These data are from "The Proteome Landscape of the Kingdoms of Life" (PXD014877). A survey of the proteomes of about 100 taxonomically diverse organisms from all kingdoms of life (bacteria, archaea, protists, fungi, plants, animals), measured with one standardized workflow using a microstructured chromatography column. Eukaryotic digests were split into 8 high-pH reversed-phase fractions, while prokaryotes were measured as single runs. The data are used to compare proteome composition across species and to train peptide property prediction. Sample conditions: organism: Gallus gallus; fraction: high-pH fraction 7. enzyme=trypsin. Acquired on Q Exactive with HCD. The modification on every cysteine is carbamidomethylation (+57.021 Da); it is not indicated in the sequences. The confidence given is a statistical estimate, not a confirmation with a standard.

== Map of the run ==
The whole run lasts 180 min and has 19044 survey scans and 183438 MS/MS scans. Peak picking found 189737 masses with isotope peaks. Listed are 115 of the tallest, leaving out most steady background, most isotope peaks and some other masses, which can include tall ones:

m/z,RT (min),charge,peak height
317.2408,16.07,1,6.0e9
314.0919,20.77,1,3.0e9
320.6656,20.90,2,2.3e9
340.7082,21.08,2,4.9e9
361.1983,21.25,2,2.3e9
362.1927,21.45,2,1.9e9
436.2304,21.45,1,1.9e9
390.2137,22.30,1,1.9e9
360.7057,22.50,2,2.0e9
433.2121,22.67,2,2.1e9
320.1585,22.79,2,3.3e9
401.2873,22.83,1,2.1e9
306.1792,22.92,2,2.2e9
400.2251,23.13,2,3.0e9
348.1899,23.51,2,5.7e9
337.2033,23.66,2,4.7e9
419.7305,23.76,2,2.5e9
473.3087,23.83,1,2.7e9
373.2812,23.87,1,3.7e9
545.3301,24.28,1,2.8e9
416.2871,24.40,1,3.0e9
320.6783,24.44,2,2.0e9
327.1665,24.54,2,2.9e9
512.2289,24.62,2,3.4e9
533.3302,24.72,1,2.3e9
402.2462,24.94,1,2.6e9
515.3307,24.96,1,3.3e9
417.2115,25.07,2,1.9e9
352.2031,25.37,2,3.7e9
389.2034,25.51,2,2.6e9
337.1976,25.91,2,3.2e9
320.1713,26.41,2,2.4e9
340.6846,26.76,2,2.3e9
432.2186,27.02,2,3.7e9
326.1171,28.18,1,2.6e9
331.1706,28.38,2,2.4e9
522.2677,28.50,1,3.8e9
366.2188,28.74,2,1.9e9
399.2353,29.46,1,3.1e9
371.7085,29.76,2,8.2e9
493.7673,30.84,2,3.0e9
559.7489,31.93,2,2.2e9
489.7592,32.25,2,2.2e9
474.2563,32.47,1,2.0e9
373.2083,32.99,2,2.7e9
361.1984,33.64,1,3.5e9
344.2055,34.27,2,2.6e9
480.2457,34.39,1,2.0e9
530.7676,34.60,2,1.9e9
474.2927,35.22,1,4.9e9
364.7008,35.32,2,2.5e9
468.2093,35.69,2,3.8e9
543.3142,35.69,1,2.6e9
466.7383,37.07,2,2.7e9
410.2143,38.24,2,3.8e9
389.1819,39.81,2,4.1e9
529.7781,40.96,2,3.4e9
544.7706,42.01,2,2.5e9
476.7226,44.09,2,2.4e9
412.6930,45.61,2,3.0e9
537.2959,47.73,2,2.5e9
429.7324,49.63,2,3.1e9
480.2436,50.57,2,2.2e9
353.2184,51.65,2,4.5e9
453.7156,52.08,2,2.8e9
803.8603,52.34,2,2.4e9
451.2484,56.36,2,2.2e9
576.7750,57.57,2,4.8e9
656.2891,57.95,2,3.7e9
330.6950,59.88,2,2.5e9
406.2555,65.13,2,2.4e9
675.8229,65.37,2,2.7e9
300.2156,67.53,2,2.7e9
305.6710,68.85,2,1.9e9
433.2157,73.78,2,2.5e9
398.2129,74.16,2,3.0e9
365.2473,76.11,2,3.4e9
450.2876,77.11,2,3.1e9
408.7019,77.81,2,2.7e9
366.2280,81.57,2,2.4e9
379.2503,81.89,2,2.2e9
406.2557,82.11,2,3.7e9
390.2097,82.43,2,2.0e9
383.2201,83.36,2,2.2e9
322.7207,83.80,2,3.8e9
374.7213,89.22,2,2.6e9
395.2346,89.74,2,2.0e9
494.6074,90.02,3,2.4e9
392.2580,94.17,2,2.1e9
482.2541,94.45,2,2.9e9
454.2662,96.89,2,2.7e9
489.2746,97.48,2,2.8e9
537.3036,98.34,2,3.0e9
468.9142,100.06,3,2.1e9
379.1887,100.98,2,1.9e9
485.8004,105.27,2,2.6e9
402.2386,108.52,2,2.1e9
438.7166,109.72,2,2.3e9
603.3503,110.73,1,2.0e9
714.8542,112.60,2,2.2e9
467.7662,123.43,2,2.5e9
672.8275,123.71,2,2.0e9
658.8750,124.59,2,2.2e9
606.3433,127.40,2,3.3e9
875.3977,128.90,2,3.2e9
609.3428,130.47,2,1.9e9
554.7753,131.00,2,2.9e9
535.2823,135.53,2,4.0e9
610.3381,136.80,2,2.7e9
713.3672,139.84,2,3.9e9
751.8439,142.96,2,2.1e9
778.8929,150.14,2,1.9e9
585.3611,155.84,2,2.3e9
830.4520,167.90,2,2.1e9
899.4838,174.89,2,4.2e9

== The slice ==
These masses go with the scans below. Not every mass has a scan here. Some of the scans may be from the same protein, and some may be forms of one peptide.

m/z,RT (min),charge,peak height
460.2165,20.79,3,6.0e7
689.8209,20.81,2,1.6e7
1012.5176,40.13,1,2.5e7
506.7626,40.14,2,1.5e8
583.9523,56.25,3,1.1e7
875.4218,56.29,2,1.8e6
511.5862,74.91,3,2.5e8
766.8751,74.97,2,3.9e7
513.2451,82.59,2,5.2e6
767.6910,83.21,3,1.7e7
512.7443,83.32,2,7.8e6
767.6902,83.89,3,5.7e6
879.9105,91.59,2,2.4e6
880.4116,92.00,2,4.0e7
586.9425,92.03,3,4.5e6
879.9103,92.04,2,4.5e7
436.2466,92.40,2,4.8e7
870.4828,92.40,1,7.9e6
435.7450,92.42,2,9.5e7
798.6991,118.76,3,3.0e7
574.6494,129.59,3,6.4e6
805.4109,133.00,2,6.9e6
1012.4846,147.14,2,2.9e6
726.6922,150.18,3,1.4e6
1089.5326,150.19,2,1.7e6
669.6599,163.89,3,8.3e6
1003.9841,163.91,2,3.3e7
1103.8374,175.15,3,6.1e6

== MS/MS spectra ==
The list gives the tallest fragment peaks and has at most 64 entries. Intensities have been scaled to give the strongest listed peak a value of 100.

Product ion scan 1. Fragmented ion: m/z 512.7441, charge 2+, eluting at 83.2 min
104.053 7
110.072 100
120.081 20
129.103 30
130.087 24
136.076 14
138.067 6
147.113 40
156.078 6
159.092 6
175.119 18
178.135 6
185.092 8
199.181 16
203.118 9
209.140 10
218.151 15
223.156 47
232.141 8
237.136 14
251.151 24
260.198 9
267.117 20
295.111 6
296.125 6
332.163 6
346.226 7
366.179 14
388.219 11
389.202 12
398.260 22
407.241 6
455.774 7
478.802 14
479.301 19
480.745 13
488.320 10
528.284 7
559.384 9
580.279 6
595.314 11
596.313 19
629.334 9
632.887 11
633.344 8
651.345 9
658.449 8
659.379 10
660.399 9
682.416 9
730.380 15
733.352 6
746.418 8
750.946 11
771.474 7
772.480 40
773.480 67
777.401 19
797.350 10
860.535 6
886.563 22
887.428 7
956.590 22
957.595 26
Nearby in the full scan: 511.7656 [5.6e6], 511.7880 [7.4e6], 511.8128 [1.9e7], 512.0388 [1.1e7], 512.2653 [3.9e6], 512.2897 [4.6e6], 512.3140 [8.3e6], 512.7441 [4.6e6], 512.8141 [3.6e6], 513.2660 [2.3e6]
Suggested sequence: M(+15.99)FTTFYAK
Confidence: 99%
Annotated peaks: 104.053 (M immonium); 120.081 (F immonium); 129.103 (y1-H2O+); 130.087 (y1-NH3+); 136.076 (Y immonium); 147.113 (y1+); 218.151 (y2+); 267.117 (a2+); 295.111 (b2+); 332.163 (b3-CH4SO+); 480.745 (precursor-CH4SO++); 528.284 (y4+); 580.279 (b5-CH4SO+); 629.334 (y5+); 730.380 (y6+)

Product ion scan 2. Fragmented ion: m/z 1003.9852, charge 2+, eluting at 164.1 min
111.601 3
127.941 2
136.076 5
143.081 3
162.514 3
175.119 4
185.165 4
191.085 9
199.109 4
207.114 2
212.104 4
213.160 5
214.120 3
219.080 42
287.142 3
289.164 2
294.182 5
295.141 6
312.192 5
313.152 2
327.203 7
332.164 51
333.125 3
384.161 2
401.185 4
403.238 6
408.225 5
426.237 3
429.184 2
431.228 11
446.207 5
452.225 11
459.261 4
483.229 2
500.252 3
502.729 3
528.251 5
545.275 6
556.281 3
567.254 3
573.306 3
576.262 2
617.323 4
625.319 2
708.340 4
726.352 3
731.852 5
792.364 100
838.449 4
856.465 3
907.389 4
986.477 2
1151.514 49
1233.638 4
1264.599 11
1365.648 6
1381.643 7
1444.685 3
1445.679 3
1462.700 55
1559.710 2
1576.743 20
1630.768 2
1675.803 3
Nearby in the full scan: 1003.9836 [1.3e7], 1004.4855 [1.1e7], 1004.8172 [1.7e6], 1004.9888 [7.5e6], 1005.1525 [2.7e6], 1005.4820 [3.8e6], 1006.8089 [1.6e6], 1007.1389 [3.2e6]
Suggested sequence: SMLVNPTLFPDPQDYNR
Confidence: 99%
Annotated peaks: 136.076 (Y immonium); 175.119 (y1+); 185.165 (int(LV-CO)); 191.085 (a2+); 199.109 (int(PT)); 212.104 (int(NP)); 213.160 (int(LV)); 214.120 (int(VN)); 219.080 (b2+); 289.164 (y2+); 294.182 (int(PTL-H2O)); 295.141 (int(NPT-H2O)); 312.192 (int(PTL)); 313.152 (int(NPT)); 327.203 (int(LVN)); 332.164 (b3+); 403.238 (a4+); 426.237 (int(NPTL)); 431.228 (b4+); 452.225 (y3+); 459.261 (int(PTLF)); 502.729 (y8++); 528.251 (b5-NH3+); 545.275 (b5+); 567.254 (y4+); 576.262 (y9++); 726.352 (b7-NH3+); 731.852 (y12++); 792.364 (y6+); 838.449 (b8-H2O+); 856.465 (b8+); 907.389 (y7+); 1151.514 (y9+); 1264.599 (y10+); 1365.648 (y11+); 1444.685 (y12-H2O+); 1445.679 (y12-NH3+); 1462.700 (y12+); 1559.710 (y13-NH3+); 1576.743 (y13+); 1675.803 (y14+)

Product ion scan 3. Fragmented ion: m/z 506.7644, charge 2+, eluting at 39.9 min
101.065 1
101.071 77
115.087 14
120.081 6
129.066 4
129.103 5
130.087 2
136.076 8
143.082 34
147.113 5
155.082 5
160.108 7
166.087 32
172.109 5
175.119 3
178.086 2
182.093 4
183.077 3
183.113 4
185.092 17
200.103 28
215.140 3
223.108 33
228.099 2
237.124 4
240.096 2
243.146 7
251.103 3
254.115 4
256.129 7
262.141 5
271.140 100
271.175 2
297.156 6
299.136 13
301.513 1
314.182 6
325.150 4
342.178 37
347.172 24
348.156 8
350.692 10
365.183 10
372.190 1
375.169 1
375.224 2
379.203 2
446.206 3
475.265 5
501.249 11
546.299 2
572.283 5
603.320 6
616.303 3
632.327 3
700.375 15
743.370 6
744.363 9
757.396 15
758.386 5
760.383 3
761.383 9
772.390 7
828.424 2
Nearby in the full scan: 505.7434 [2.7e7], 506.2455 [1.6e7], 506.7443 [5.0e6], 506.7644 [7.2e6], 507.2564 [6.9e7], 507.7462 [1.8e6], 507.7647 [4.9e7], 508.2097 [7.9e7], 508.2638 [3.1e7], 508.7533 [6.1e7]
Suggested sequence: (+42.01)-AAAGPGAAGTAR
Confidence: 99%
Annotated peaks: 175.119 (y1+); 185.092 (b2+); 256.129 (b3+); 342.178 (y8-NH3++); 350.692 (y8++); 379.203 (y9++); 475.265 (y5+); 546.299 (y6+); 603.320 (y7+); 700.375 (y8+); 757.396 (y9+); 828.424 (y10+)

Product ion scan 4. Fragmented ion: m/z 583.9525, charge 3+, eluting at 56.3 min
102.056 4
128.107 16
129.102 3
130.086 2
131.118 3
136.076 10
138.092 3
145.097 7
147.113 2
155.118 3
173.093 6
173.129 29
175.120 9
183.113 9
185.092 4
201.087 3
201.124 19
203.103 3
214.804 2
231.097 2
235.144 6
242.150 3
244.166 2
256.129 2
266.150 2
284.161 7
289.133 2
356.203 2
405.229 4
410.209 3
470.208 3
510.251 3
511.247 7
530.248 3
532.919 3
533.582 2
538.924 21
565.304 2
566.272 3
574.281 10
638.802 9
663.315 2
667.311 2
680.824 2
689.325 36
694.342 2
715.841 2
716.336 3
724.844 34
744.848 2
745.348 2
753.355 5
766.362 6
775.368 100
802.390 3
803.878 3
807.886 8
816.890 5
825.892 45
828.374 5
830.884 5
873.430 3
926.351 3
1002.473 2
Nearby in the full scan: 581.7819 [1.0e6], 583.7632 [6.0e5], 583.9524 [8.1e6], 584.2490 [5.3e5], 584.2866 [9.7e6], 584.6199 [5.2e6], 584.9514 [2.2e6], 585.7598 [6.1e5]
Suggested sequence: VTTATEQAEREEVMR
Confidence: 99%
Annotated peaks: 102.056 (E immonium); 145.097 (int(TA-CO)); 173.093 (int(TA)); 173.129 (a2+); 175.120 (y1+); 183.113 (b2-H2O+); 185.092 (int(TT-H2O)); 201.087 (int(AE)); 201.124 (b2+); 203.103 (int(TT)); 231.097 (int(TE)); 284.161 (b3-H2O+); 289.133 (y2-NH3+); 405.229 (y3+); 410.209 (y6++); 510.251 (y8++); 574.281 (y9++); 638.802 (y10++); 663.315 (y5+); 689.325 (y11++); 715.841 (y12-H2O++); 716.336 (y12-NH3++); 724.844 (y12++); 766.362 (y13-H2O++); 775.368 (y13++); 802.390 (b8+); 816.890 (y14-H2O++); 825.892 (y14++); 1002.473 (y8-NH3+)

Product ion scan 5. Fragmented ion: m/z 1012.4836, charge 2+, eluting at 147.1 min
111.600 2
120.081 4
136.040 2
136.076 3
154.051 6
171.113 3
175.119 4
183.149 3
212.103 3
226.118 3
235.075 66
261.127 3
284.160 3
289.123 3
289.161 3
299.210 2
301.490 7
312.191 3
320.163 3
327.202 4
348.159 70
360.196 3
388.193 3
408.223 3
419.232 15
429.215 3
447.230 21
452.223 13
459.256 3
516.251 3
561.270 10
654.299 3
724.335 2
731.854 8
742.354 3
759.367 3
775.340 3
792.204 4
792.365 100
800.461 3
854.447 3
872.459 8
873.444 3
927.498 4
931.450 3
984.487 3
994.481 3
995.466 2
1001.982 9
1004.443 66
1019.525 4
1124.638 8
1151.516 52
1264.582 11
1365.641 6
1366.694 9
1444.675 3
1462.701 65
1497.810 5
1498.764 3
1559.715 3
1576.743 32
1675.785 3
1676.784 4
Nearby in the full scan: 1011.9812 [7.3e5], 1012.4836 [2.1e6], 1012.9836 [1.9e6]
Suggested sequence: SM(+15.99)LVNPTLFPDPQDYNR picked at isotope +1
Confidence: 99%
Annotated peaks: 120.081 (F immonium); 136.076 (Y immonium); 175.119 (y1+); 212.103 (int(NP)); 226.118 (int(PQ)); 235.075 (b2+); 261.127 (int(M(+15.99)L)); 284.160 (b3-CH4SO+); 289.161 (y2+); 312.191 (int(PTL)); 320.163 (a3+); 327.202 (int(LVN)); 348.159 (b3+); 360.196 (int(M(+15.99)LV)); 419.232 (a4+); 429.215 (b4-H2O+); 447.230 (b4+); 452.223 (y3+); 561.270 (b5+); 731.854 (y12++); 742.354 (b7-NH3+); 759.367 (b7+); 775.340 (y6-NH3+); 792.365 (y6+); 854.447 (b8-H2O+); 872.459 (b8+); 1004.443 (y8+); 1019.525 (b9+); 1151.516 (y9+); 1264.582 (y10+); 1365.641 (y11+); 1444.675 (y12-H2O+); 1462.701 (y12+); 1559.715 (y13-NH3+); 1576.743 (y13+)

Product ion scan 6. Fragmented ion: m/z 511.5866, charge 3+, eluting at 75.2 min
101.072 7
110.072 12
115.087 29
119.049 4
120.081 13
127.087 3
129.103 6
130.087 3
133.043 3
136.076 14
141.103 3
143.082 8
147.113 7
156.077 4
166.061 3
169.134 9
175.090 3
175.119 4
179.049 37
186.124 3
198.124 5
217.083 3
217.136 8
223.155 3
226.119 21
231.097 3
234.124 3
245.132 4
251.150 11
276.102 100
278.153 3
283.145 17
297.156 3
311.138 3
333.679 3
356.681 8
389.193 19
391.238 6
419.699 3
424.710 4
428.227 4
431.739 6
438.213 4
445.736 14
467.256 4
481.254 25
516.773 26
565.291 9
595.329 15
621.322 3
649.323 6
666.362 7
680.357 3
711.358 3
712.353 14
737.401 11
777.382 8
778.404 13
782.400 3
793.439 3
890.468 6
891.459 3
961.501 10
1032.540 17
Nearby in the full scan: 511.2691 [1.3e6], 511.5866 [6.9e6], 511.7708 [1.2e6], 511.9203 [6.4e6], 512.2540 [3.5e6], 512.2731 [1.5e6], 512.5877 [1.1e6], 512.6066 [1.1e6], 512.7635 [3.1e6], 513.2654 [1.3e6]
Suggested sequence: LHNFHQLAAPQPC
Confidence: 99%
Annotated peaks: 101.072 (Q immonium); 110.072 (H immonium); 115.087 (int(AA-CO)); 120.081 (F immonium); 133.043 (C(cam) immonium); 143.082 (int(AA)); 179.049 (y1+); 198.124 (int(PQ-CO)); 223.155 (a2+); 226.119 (int(PQ)); 251.150 (b2+); 276.102 (y2+); 297.156 (int(APQ)); 389.193 (b6++); 445.736 (b7++); 481.254 (b8++); 516.773 (b9++); 621.322 (a5+); 649.323 (b5+); 777.382 (b6+); 890.468 (b7+); 961.501 (b8+); 1032.540 (b9+)

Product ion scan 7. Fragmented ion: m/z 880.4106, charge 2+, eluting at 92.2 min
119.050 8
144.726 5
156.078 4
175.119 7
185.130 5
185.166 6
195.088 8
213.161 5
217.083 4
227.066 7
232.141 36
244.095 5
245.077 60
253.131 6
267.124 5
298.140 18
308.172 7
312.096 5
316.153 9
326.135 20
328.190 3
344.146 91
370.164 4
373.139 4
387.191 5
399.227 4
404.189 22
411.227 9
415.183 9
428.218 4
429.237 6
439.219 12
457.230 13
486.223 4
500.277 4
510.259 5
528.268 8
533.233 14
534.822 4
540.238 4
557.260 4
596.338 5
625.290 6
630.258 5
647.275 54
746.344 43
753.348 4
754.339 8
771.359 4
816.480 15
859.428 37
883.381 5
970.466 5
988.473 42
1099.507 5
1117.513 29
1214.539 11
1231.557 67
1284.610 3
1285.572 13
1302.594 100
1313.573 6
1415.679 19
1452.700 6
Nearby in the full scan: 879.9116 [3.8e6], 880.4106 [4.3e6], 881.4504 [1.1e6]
Suggested sequence: EDVIANEELVNEGDGR picked at isotope +1
Confidence: 99%
Annotated peaks: 175.119 (y1+); 185.130 (int(IA)); 185.166 (int(VI-CO)); 213.161 (int(VI)); 217.083 (a2+); 227.066 (b2-H2O+); 232.141 (y2+); 244.095 (int(NE)); 245.077 (b2+); 316.153 (a3+); 326.135 (b3-H2O+); 328.190 (int(DVI)); 344.146 (b3+); 373.139 (int(NEE)); 399.227 (int(DVIA)); 404.189 (y4+); 428.218 (int(IANE)); 429.237 (a4+); 439.219 (b4-H2O+); 457.230 (b4+); 486.223 (y9-NH3++); 510.259 (b5-H2O+); 528.268 (b5+); 533.233 (y5+); 625.290 (b6-NH3+); 647.275 (y6+); 746.344 (y7+); 753.348 (b7-H2O+); 771.359 (b7+); 859.428 (y8+); 970.466 (y9-H2O+); 988.473 (y9+); 1099.507 (y10-H2O+); 1117.513 (y10+); 1214.539 (y11-NH3+); 1231.557 (y11+); 1285.572 (y12-NH3+); 1302.594 (y12+); 1415.679 (y13+)

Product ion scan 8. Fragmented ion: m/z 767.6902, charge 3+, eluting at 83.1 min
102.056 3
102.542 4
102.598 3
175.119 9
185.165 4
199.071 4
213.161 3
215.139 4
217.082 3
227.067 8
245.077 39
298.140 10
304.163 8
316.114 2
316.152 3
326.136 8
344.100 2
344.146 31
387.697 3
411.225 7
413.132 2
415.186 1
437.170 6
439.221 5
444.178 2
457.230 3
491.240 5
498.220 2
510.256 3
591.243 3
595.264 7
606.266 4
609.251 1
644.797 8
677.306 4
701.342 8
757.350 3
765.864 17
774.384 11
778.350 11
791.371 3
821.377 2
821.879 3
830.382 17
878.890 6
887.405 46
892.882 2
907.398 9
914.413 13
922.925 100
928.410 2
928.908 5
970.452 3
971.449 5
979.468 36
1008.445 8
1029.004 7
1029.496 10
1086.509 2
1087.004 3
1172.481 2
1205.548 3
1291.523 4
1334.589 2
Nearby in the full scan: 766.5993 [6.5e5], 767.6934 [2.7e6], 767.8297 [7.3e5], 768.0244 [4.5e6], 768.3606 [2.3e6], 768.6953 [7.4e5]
Suggested sequence: EDVIANEELVNEGDGRQEER
Confidence: 99%
Annotated peaks: 102.056 (a1+); 175.119 (y1+); 185.165 (int(VI-CO)); 213.161 (int(VI)); 217.082 (a2+); 227.067 (b2-H2O+); 245.077 (b2+); 304.163 (y2+); 316.152 (a3+); 326.136 (b3-H2O+); 344.146 (b3+); 387.697 (y6++); 439.221 (b4-H2O+); 457.230 (b4+); 510.256 (b5-H2O+); 595.264 (y10++); 644.797 (y11++); 701.342 (y12++); 757.350 (y6-NH3+); 765.864 (y13++); 774.384 (y6+); 821.377 (y14-H2O++); 821.879 (y14-NH3++); 830.382 (y14++); 878.890 (y15-NH3++); 887.405 (y15++); 914.413 (y16-NH3++); 922.925 (y16++); 970.452 (y17-H2O++); 979.468 (y17++); 1029.004 (y18++); 1029.496 (y18++ isotope); 1086.509 (y19++); 1087.004 (y19++ isotope); 1172.481 (y10-NH3+)

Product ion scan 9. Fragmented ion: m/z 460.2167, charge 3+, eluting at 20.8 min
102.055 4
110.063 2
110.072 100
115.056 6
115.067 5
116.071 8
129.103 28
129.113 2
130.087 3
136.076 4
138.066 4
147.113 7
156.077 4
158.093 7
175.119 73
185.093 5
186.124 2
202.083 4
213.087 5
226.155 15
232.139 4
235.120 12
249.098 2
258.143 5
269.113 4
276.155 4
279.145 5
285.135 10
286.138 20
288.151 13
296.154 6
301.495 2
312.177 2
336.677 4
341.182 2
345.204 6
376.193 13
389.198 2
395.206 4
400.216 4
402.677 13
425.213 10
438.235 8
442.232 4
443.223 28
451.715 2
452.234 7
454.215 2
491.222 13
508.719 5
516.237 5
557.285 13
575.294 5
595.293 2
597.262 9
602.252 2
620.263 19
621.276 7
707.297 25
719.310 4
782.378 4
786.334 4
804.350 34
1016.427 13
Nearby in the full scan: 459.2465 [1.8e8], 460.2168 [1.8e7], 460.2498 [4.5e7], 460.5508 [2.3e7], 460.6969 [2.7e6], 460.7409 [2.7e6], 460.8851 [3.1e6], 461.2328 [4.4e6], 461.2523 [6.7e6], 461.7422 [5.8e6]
Suggested sequence: HPKPDPSEDNSR
Confidence: 99%
Annotated peaks: 102.055 (E immonium); 110.072 (H immonium); 129.113 (R immonium); 158.093 (y1-NH3+); 175.119 (y1+); 185.093 (int(PS)); 202.083 (int(NS)); 213.087 (int(PD)); 226.155 (int(PK)); 235.120 (b2+); 279.145 (b5-H2O++); 288.151 (b5++); 336.677 (b6++); 341.182 (int(KPD)); 345.204 (b3-H2O+); 376.193 (y3+); 402.677 (y7++); 438.235 (int(PKPD)); 454.215 (precursor-H2O+++); 491.222 (y4+); 508.719 (y9++); 557.285 (b5-H2O+); 575.294 (b5+); 602.252 (y5-H2O+); 620.263 (y5+); 707.297 (y6+); 786.334 (y7-H2O+); 804.350 (y7+); 1016.427 (y9+)

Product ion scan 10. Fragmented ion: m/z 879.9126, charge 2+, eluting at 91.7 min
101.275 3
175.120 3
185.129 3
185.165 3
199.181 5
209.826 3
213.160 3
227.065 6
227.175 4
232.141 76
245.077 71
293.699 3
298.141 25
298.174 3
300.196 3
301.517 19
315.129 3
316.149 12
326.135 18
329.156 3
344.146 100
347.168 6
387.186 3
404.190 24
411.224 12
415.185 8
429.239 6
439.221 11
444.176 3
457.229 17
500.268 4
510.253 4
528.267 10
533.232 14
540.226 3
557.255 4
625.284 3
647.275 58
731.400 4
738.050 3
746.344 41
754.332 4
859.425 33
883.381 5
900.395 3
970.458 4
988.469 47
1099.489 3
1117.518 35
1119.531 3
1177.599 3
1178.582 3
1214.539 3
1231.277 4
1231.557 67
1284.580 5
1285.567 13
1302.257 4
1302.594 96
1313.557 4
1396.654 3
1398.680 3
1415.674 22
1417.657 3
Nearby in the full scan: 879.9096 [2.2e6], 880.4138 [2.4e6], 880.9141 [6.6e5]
Relative to scan 8, this peptide measures about 542.24 Da lighter. The peaks in common include that scan's b2+, b3+, b4+ and y1+. Moved by the same mass: that scan's y6+ to 232.141 (y2+ here).
Suggested sequence: EDVIANEELVNEGDGR
Confidence: 99%
Annotated peaks: 175.120 (y1+); 185.129 (int(IA)); 185.165 (int(VI-CO)); 213.160 (int(VI)); 227.065 (b2-H2O+); 232.141 (y2+); 245.077 (b2+); 315.129 (int(ANE)); 316.149 (a3+); 326.135 (b3-H2O+); 329.156 (y3-H2O+); 344.146 (b3+); 347.168 (y3+); 404.190 (y4+); 439.221 (b4-H2O+); 444.176 (int(ANEE)); 457.229 (b4+); 510.253 (b5-H2O+); 528.267 (b5+); 533.232 (y5+); 625.284 (b6-NH3+); 647.275 (y6+); 746.344 (y7+); 754.332 (b7-NH3+); 859.425 (y8+); 900.395 (b8+); 970.458 (y9-H2O+); 988.469 (y9+); 1117.518 (y10+); 1214.539 (y11-NH3+); 1231.557 (y11+); 1284.580 (y12-H2O+); 1285.567 (y12-NH3+); 1302.594 (y12+); 1415.674 (y13+)

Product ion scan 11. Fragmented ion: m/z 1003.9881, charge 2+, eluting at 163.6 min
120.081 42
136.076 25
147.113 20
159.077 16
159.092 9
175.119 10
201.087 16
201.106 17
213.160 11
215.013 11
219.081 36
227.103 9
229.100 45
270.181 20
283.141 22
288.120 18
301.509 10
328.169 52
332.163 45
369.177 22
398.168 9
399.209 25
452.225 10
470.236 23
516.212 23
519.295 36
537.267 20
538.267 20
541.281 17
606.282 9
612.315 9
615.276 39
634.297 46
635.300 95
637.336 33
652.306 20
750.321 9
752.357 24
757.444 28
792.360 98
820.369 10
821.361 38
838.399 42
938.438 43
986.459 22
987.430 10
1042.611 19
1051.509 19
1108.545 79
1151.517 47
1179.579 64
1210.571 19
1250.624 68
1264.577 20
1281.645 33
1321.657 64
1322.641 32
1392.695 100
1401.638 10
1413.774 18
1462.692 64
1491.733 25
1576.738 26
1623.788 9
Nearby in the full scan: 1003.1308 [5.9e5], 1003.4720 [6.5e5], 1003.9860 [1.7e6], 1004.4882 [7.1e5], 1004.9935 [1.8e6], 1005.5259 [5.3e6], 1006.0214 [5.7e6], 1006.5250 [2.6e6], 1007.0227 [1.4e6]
The same precursor as scan 2. Recurring here: scan 2's b3+, y1+, y3+, y6+, y9+, y10+, y12+ and y13+.
Suggested sequence: SMLVNPTLFPDPQDYNR
Confidence: 99%
Annotated peaks: 120.081 (F immonium); 136.076 (Y immonium); 175.119 (y1+); 219.081 (b2+); 332.163 (b3+); 452.225 (y3+); 792.360 (y6+); 838.399 (y14++); 987.430 (y8-NH3+); 1151.517 (y9+); 1264.577 (y10+); 1462.692 (y12+); 1576.738 (y13+)

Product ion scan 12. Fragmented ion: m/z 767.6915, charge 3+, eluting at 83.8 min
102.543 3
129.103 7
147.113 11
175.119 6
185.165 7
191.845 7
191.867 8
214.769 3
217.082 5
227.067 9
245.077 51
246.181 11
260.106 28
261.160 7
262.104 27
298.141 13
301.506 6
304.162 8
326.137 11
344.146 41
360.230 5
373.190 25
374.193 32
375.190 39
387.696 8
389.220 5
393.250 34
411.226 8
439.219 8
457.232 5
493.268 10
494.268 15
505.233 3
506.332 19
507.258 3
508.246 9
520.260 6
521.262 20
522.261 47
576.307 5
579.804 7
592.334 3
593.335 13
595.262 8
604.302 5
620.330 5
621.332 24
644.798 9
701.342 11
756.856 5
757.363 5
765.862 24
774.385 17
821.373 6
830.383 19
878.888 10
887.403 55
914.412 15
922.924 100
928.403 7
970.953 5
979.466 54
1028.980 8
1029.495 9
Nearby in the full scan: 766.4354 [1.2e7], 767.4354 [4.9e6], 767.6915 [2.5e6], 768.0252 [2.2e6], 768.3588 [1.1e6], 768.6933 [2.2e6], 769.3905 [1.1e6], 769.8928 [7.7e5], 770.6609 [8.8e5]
Same precursor as scan 8. Shared peaks include that scan's y10++, y11++, y12++, y13++, y14++, y15++, y16++ and y17++.
Suggested sequence: EDVIANEELVNEGDGRQEER
Confidence: 99%
Annotated peaks: 175.119 (y1+); 217.082 (a2+); 227.067 (b2-H2O+); 245.077 (b2+); 304.162 (y2+); 326.137 (b3-H2O+); 344.146 (b3+); 387.696 (y6++); 439.219 (b4-H2O+); 457.232 (b4+); 595.262 (y10++); 644.798 (y11++); 701.342 (y12++); 756.856 (y13-H2O++); 757.363 (y6-NH3+); 765.862 (y13++); 774.385 (y6+); 821.373 (y14-H2O++); 830.383 (y14++); 878.888 (y15-NH3++); 887.403 (y15++); 914.412 (y16-NH3++); 922.924 (y16++); 970.953 (y17-NH3++); 979.466 (y17++)

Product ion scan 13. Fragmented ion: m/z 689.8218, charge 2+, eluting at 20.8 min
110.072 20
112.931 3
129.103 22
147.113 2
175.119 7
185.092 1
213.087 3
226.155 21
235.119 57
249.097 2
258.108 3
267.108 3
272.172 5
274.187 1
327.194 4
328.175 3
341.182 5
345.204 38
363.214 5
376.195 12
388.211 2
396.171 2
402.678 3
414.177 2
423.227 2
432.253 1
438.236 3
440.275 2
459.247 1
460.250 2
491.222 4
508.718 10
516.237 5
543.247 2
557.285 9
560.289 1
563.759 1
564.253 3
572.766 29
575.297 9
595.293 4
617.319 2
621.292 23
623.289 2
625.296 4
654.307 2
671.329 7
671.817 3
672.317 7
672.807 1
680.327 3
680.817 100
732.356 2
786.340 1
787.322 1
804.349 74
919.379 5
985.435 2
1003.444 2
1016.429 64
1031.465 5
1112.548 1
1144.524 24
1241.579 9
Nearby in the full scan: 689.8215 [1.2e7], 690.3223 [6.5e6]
Same neutral mass as scan 9, at another charge and at about the same time. The peaks in common include scan 9's b5+, y1+, y3+, y4+, y7+, y7++, y9+ and y9++.
Suggested sequence: HPKPDPSEDNSR
Confidence: 99%
Annotated peaks: 110.072 (H immonium); 175.119 (y1+); 185.092 (int(PS)); 213.087 (int(PD)); 226.155 (int(PK)); 235.119 (b2+); 341.182 (int(KPD)); 345.204 (b3-H2O+); 363.214 (b3+); 376.195 (y3+); 402.678 (y7++); 438.236 (int(PKPD)); 491.222 (y4+); 508.718 (y9++); 557.285 (b5-H2O+); 563.759 (y10-H2O++); 564.253 (y10-NH3++); 572.766 (y10++); 575.297 (b5+); 621.292 (y11++); 680.817 (precursor-H2O++); 786.340 (y7-H2O+); 787.322 (y7-NH3+); 804.349 (y7+); 919.379 (y8+); 985.435 (b9-H2O+); 1003.444 (b9+); 1016.429 (y9+); 1144.524 (y10+); 1241.579 (y11+)

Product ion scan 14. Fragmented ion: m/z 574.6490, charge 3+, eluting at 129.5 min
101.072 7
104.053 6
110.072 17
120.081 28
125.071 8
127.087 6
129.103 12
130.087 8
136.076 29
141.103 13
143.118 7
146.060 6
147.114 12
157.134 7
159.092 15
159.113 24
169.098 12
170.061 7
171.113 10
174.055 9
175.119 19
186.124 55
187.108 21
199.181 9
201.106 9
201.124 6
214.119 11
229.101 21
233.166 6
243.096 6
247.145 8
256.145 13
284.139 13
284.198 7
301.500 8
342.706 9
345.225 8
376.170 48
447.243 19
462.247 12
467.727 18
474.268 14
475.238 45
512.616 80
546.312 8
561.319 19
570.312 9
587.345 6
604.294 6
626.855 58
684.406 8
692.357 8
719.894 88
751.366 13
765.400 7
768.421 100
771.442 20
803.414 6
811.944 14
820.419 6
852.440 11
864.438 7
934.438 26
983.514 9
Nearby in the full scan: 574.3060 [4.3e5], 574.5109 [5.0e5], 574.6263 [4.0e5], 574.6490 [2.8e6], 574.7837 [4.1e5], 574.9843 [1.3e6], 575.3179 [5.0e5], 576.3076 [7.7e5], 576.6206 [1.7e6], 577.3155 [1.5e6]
Suggested sequence: VSPWIRPDSPLEAVR
Confidence: 99%
Annotated peaks: 159.092 (W immonium); 159.113 (a2+); 169.098 (b2-H2O+); 175.119 (y1+); 187.108 (b2+); 342.706 (y6++); 345.225 (y3+); 474.268 (y4+); 512.616 (y13+++); 570.312 (y10++); 626.855 (y11++); 684.406 (y6+); 719.894 (y12++); 765.400 (int(PWIRPD)); 768.421 (y13++); 771.442 (y7+); 811.944 (y14++); 983.514 (y9+)

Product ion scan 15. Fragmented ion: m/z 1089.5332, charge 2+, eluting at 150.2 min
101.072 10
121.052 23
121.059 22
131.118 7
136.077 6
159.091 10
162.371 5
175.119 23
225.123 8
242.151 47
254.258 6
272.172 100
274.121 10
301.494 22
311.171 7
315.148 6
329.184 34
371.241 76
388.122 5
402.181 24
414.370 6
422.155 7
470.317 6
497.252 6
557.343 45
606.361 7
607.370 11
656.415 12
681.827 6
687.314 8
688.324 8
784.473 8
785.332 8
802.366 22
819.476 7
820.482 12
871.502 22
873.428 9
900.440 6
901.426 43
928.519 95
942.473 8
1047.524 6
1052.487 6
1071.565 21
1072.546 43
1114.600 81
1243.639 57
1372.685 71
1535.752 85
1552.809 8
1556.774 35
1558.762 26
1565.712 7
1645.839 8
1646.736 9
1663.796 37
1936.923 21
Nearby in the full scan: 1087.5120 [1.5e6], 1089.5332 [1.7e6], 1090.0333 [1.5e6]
Suggested sequence: LQSWQYEEWGSQVSVVPR
Confidence: 99%
Annotated peaks: 101.072 (Q immonium); 136.077 (Y immonium); 159.091 (W immonium); 175.119 (y1+); 225.123 (b2-NH3+); 242.151 (b2+); 272.172 (y2+); 274.121 (int(SW)); 311.171 (b3-H2O+); 315.148 (int(WQ)); 329.184 (b3+); 371.241 (y3+); 402.181 (int(QSW)); 422.155 (int(YEE)); 497.252 (b4-H2O+); 557.343 (y5+); 656.415 (y6+); 784.473 (y7+); 871.502 (y8+); 928.519 (y9+); 1114.600 (y10+); 1243.639 (y11+); 1372.685 (y12+); 1535.752 (y13+); 1663.796 (y14+); 1936.923 (y16+)

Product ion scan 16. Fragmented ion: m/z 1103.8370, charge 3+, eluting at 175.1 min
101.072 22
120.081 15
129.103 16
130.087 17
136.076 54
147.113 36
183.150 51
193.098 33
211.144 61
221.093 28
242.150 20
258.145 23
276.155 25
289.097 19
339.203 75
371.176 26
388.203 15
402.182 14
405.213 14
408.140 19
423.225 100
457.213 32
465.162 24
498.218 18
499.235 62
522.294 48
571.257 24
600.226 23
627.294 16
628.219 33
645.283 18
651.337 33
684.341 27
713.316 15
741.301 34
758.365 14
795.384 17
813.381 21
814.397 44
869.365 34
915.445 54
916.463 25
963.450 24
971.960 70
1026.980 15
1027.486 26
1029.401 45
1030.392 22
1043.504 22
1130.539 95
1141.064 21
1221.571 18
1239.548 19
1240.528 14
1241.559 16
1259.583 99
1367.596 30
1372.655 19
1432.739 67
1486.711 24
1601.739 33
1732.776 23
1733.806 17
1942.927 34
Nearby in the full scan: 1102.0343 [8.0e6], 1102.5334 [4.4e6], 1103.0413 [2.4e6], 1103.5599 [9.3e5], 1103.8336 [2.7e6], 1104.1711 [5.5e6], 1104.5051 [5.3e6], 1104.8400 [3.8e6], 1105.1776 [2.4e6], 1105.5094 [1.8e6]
Suggested sequence: GYEDYLQCPLQPLMDNLESQTYEVFEK
Confidence: 99%
Annotated peaks: 101.072 (Q immonium); 120.081 (F immonium); 129.103 (y1-H2O+); 130.087 (y1-NH3+); 136.076 (Y immonium); 147.113 (y1+); 183.150 (int(PL-CO)); 193.098 (a2+); 211.144 (int(PL)); 221.093 (b2+); 242.150 (int(LQ)); 258.145 (y2-H2O+); 276.155 (y2+); 289.097 (int(QC)); 339.203 (int(PLQ)); 371.176 (int(CPL)); 402.182 (int(LQC)); 405.213 (y3-H2O+); 408.140 (int(YED)); 423.225 (y3+); 457.213 (int(PLMD)); 465.162 (b4+); 499.235 (int(LQCP)); 522.294 (y4+); 571.257 (int(PLMDN)); 651.337 (y5+); 684.341 (int(PLMDNL)); 814.397 (y6+); 869.365 (b7+); 915.445 (y7+); 963.450 (y16-NH3++); 971.960 (y16++); 1026.980 (y17-H2O++); 1027.486 (y17-NH3++); 1029.401 (b8+); 1043.504 (y8+); 1130.539 (y9+); 1141.064 (y19++); 1239.548 (b10+); 1259.583 (y10+); 1367.596 (b11+); 1372.655 (y11+); 1486.711 (y12+); 1601.739 (y13+); 1732.776 (y14+); 1942.927 (y16+)

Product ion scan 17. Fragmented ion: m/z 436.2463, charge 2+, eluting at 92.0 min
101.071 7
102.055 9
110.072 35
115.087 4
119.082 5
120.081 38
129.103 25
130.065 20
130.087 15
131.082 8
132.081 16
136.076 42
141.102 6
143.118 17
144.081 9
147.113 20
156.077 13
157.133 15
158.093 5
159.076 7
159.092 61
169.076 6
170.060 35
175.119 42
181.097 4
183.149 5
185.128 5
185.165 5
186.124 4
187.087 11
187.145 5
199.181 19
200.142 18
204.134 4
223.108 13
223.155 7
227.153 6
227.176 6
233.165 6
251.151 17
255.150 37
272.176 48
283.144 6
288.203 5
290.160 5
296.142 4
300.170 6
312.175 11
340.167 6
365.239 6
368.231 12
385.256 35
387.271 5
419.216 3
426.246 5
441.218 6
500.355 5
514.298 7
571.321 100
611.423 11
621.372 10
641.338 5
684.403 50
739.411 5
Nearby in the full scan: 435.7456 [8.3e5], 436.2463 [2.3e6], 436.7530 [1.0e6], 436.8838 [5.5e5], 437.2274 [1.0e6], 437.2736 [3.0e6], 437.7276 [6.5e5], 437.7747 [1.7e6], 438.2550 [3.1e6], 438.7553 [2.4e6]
Suggested sequence: WLGEPLR picked at isotope +1
Confidence: 99%
Annotated peaks: 102.055 (E immonium); 158.093 (y1-NH3+); 159.092 (W immonium); 175.119 (y1+); 272.176 (a2+); 288.203 (y2+); 300.170 (b2+); 368.231 (y3-NH3+); 385.256 (y3+); 514.298 (y4+); 571.321 (y5+); 684.403 (y6+)

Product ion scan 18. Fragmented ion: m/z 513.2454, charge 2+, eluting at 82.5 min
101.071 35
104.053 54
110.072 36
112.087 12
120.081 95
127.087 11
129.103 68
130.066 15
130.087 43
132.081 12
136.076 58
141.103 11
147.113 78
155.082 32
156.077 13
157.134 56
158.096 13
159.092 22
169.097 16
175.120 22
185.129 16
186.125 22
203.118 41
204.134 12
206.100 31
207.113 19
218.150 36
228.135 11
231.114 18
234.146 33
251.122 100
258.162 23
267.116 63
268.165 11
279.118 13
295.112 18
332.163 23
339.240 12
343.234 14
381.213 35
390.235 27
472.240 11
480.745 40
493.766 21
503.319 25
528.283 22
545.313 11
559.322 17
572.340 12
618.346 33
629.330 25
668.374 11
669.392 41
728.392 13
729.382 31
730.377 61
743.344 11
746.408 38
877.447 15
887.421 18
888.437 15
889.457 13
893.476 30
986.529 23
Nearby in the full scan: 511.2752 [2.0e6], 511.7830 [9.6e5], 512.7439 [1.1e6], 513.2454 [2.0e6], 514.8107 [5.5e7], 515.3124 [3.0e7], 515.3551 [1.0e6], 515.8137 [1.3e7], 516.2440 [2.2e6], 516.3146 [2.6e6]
Suggested sequence: M(+15.99)FTTFYAK picked at isotope +1
Confidence: 99%
Annotated peaks: 104.053 (M immonium); 120.081 (F immonium); 129.103 (y1-H2O+); 130.087 (y1-NH3+); 136.076 (Y immonium); 147.113 (y1+); 218.150 (y2+); 231.114 (b2-CH4SO+); 267.116 (a2+); 295.112 (b2+); 332.163 (b3-CH4SO+); 381.213 (y3+); 480.745 (precursor-CH4SO++); 528.283 (y4+); 629.330 (y5+); 730.377 (y6+); 743.344 (b6-CH4SO+); 877.447 (y7+)

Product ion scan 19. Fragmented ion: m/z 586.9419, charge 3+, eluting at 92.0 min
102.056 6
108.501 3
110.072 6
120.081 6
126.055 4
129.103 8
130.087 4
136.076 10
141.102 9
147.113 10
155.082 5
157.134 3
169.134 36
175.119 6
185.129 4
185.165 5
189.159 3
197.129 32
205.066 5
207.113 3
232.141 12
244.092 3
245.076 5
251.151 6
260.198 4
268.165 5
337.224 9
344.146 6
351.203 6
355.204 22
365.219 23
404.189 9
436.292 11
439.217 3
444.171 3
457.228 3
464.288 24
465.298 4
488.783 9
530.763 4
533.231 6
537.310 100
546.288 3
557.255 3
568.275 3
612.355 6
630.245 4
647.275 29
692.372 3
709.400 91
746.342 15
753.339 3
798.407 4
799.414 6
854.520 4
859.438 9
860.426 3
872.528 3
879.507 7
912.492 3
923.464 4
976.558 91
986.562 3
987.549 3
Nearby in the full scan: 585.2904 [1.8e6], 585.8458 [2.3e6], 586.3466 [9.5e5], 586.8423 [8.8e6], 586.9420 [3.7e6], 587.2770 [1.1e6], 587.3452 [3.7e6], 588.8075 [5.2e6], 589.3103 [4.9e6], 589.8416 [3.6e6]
Same neutral mass as scan 10, in a different charge state and at about the same time. Recurring here: that scan's b3+, b4+, y1+, y2+, y4+, y5+, y6+ and y7+.
Suggested sequence: EDVIANEELVNEGDGR
Confidence: 99%
Annotated peaks: 102.056 (a1+); 175.119 (y1+); 232.141 (y2+); 245.076 (b2+); 344.146 (b3+); 404.189 (y4+); 439.217 (b4-H2O+); 457.228 (b4+); 533.231 (y5+); 630.245 (y6-NH3+); 647.275 (y6+); 746.342 (y7+); 753.339 (b7-H2O+)

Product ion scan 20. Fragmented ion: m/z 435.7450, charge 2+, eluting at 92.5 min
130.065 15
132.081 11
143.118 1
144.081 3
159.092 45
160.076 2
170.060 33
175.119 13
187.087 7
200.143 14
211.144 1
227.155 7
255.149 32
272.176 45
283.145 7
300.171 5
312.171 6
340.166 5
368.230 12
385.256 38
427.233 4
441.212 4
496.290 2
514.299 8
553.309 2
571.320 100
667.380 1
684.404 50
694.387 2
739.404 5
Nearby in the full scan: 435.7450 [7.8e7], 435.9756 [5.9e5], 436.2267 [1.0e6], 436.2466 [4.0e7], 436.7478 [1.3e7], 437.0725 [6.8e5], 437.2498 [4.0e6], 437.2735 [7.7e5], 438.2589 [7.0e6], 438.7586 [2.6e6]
Suggested sequence: WLGEPLR
Confidence: 99%
Annotated peaks: 159.092 (W immonium); 175.119 (y1+); 211.144 (int(PL)); 272.176 (a2+); 300.171 (b2+); 368.230 (y3-NH3+); 385.256 (y3+); 427.233 (precursor-NH3++); 496.290 (y4-H2O+); 514.299 (y4+); 553.309 (y5-H2O+); 571.320 (y5+); 667.380 (y6-NH3+); 684.404 (y6+)

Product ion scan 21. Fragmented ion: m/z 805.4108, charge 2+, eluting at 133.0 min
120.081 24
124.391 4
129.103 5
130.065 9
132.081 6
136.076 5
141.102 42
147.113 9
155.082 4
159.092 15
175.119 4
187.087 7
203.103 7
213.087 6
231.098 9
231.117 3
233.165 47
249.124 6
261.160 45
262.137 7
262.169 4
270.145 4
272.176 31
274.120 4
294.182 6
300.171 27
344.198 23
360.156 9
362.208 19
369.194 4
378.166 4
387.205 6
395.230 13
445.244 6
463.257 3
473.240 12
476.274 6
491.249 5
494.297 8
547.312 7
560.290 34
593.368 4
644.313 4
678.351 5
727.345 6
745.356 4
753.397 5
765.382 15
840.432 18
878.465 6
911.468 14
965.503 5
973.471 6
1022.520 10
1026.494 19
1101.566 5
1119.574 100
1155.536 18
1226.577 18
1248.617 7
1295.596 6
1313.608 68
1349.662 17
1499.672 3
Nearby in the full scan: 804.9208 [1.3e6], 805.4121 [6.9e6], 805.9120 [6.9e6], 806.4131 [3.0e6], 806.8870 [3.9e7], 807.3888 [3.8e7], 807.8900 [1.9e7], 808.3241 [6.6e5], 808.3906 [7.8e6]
Suggested sequence: IFTEPGSLSMATIDK
Confidence: 99%
Annotated peaks: 120.081 (F immonium); 129.103 (y1-H2O+); 147.113 (y1+); 155.082 (int(PG)); 203.103 (int(TE-CO)); 213.087 (int(TE-H2O)); 231.098 (int(TE)); 233.165 (a2+); 249.124 (int(FT)); 261.160 (b2+); 262.137 (y2+); 344.198 (b3-H2O+); 360.156 (int(FTE-H2O)); 362.208 (b3+); 378.166 (int(FTE)); 463.257 (a4+); 473.240 (b4-H2O+); 476.274 (y4+); 491.249 (b4+); 547.312 (y5+); 560.290 (y11++); 678.351 (y6+); 765.382 (y7+); 878.465 (y8+); 965.503 (y9+); 1022.520 (y10+); 1101.566 (y11-H2O+); 1119.574 (y11+); 1248.617 (y12+); 1349.662 (y13+)

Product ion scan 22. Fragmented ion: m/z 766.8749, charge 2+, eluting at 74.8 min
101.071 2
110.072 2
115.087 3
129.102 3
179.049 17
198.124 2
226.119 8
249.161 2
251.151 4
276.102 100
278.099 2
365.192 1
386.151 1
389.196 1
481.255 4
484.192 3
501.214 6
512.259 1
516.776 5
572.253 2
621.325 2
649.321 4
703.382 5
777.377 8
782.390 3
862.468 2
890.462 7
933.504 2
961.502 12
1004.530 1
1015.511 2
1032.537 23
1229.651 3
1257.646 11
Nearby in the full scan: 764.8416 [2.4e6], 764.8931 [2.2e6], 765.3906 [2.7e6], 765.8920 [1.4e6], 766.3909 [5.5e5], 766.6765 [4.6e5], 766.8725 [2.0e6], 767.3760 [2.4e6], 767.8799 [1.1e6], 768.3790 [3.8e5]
The same neutral mass as scan 6, in a different charge state and at about the same time. Recurring here: scan 6's b6++, b7+, b8+, b8++, b9+, b9++, y1+ and y2+.
Suggested sequence: LHNFHQLAAPQPC
Confidence: 99%
Annotated peaks: 101.071 (Q immonium); 110.072 (H immonium); 179.049 (y1+); 198.124 (int(PQ-CO)); 226.119 (int(PQ)); 251.151 (b2+); 276.102 (y2+); 365.192 (b3+); 386.151 (y3-H2O+); 389.196 (b6++); 481.255 (b8++); 484.192 (y4-NH3+); 501.214 (y4+); 512.259 (b4+); 516.776 (b9++); 572.253 (y5+); 621.325 (a5+); 649.321 (b5+); 777.377 (b6+); 862.468 (a7+); 890.462 (b7+); 933.504 (a8+); 961.502 (b8+); 1015.511 (b9-NH3+); 1032.537 (b9+); 1229.651 (a11+); 1257.646 (b11+)

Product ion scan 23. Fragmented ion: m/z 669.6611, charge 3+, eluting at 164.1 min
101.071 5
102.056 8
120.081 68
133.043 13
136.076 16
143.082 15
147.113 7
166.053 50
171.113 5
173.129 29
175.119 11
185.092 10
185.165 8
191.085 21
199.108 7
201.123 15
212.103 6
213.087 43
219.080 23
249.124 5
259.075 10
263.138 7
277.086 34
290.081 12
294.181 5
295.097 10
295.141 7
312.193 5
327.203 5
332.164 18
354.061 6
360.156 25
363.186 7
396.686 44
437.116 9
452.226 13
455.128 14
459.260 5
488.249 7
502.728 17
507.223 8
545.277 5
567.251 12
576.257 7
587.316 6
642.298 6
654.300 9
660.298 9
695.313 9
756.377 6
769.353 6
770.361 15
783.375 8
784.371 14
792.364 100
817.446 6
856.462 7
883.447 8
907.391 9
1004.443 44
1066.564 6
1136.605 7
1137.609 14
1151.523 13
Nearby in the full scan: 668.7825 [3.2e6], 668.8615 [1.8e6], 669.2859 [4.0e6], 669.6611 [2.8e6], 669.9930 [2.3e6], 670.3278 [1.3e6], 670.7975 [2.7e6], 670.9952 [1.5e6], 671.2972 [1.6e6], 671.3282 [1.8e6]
The same neutral mass as scan 11, at another charge. The peaks in common include that scan's b2+, b3+, y1+, y3+, y6+ and y9+.
Suggested sequence: SMLVNPTLFPDPQDYNR
Confidence: 99%
Annotated peaks: 101.071 (Q immonium); 120.081 (F immonium); 136.076 (Y immonium); 171.113 (int(PT-CO)); 175.119 (y1+); 185.092 (int(PD-CO)); 191.085 (a2+); 199.108 (int(PT)); 212.103 (int(NP)); 213.087 (int(PD)); 219.080 (b2+); 294.181 (int(PTL-H2O)); 312.193 (int(PTL)); 327.203 (int(LVN)); 332.164 (b3+); 360.156 (int(FPD)); 396.686 (y6++); 452.226 (y3+); 459.260 (int(PTLF)); 502.728 (y8++); 545.277 (b5+); 567.251 (y4+); 576.257 (y9++); 695.313 (y5+); 792.364 (y6+); 856.462 (b8+); 907.391 (y7+); 1004.443 (y8+); 1151.523 (y9+)

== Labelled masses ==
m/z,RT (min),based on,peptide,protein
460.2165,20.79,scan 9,HPKPDPSEDNSR,PRMT5
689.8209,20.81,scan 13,HPKPDPSEDNSR,PRMT5
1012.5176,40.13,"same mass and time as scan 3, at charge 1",(+42.01)-AAAGPGAAGTAR,PRMT5
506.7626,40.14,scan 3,(+42.01)-AAAGPGAAGTAR,PRMT5
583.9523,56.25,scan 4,VTTATEQAEREEVMR,NUMB
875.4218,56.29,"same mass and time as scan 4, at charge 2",VTTATEQAEREEVMR,NUMB
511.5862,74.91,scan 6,LHNFHQLAAPQPC,PRMT5
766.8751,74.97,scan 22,LHNFHQLAAPQPC,PRMT5
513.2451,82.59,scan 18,M(+15.99)FTTFYAK picked at isotope +1,TMEM70
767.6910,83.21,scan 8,EDVIANEELVNEGDGRQEER,PRMT5
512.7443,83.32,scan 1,M(+15.99)FTTFYAK,TMEM70
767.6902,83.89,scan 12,EDVIANEELVNEGDGRQEER,PRMT5
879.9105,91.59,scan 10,EDVIANEELVNEGDGR,PRMT5
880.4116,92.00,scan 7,EDVIANEELVNEGDGR picked at isotope +1,PRMT5
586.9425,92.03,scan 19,EDVIANEELVNEGDGR,PRMT5
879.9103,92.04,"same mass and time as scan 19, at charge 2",EDVIANEELVNEGDGR,PRMT5
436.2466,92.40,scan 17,WLGEPLR picked at isotope +1,PRMT5
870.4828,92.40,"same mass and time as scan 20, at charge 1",WLGEPLR,PRMT5
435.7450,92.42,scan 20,WLGEPLR,PRMT5
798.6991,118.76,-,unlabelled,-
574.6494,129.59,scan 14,VSPWIRPDSPLEAVR,PRMT5
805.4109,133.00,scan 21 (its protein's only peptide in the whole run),IFTEPGSLSMATIDK,GRTP1 (rests on one peptide)
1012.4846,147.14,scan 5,SM(+15.99)LVNPTLFPDPQDYNR picked at isotope +1,TMEM70
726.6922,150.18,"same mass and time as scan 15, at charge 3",LQSWQYEEWGSQVSVVPR,PRMT5
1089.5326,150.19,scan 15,LQSWQYEEWGSQVSVVPR,PRMT5
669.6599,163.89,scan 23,SMLVNPTLFPDPQDYNR,TMEM70
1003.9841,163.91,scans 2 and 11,SMLVNPTLFPDPQDYNR,TMEM70
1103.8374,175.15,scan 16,GYEDYLQCPLQPLMDNLESQTYEVFEK,PRMT5

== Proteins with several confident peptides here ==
- Scans 1, 2, 5, 11, 18 and 23: 2 peptides of Transmembrane protein 70, mitochondrial (TMEM70, Q5ZLJ4). These scans cover residues 198-205 and 208-224 of its 246 residues.
- Scans 3, 6, 7, 8, 9, 10, 12, 13, 14, 15, 16, 17, 19, 20 and 22: 9 peptides of Protein arginine N-methyltransferase 5 (PRMT5, A0A8V0XMM6). These scans cover residues 100-111, 184-198, 263-282, 319-325, 401-427, 512-529, 617-629 and 634-645 of its 748 residues.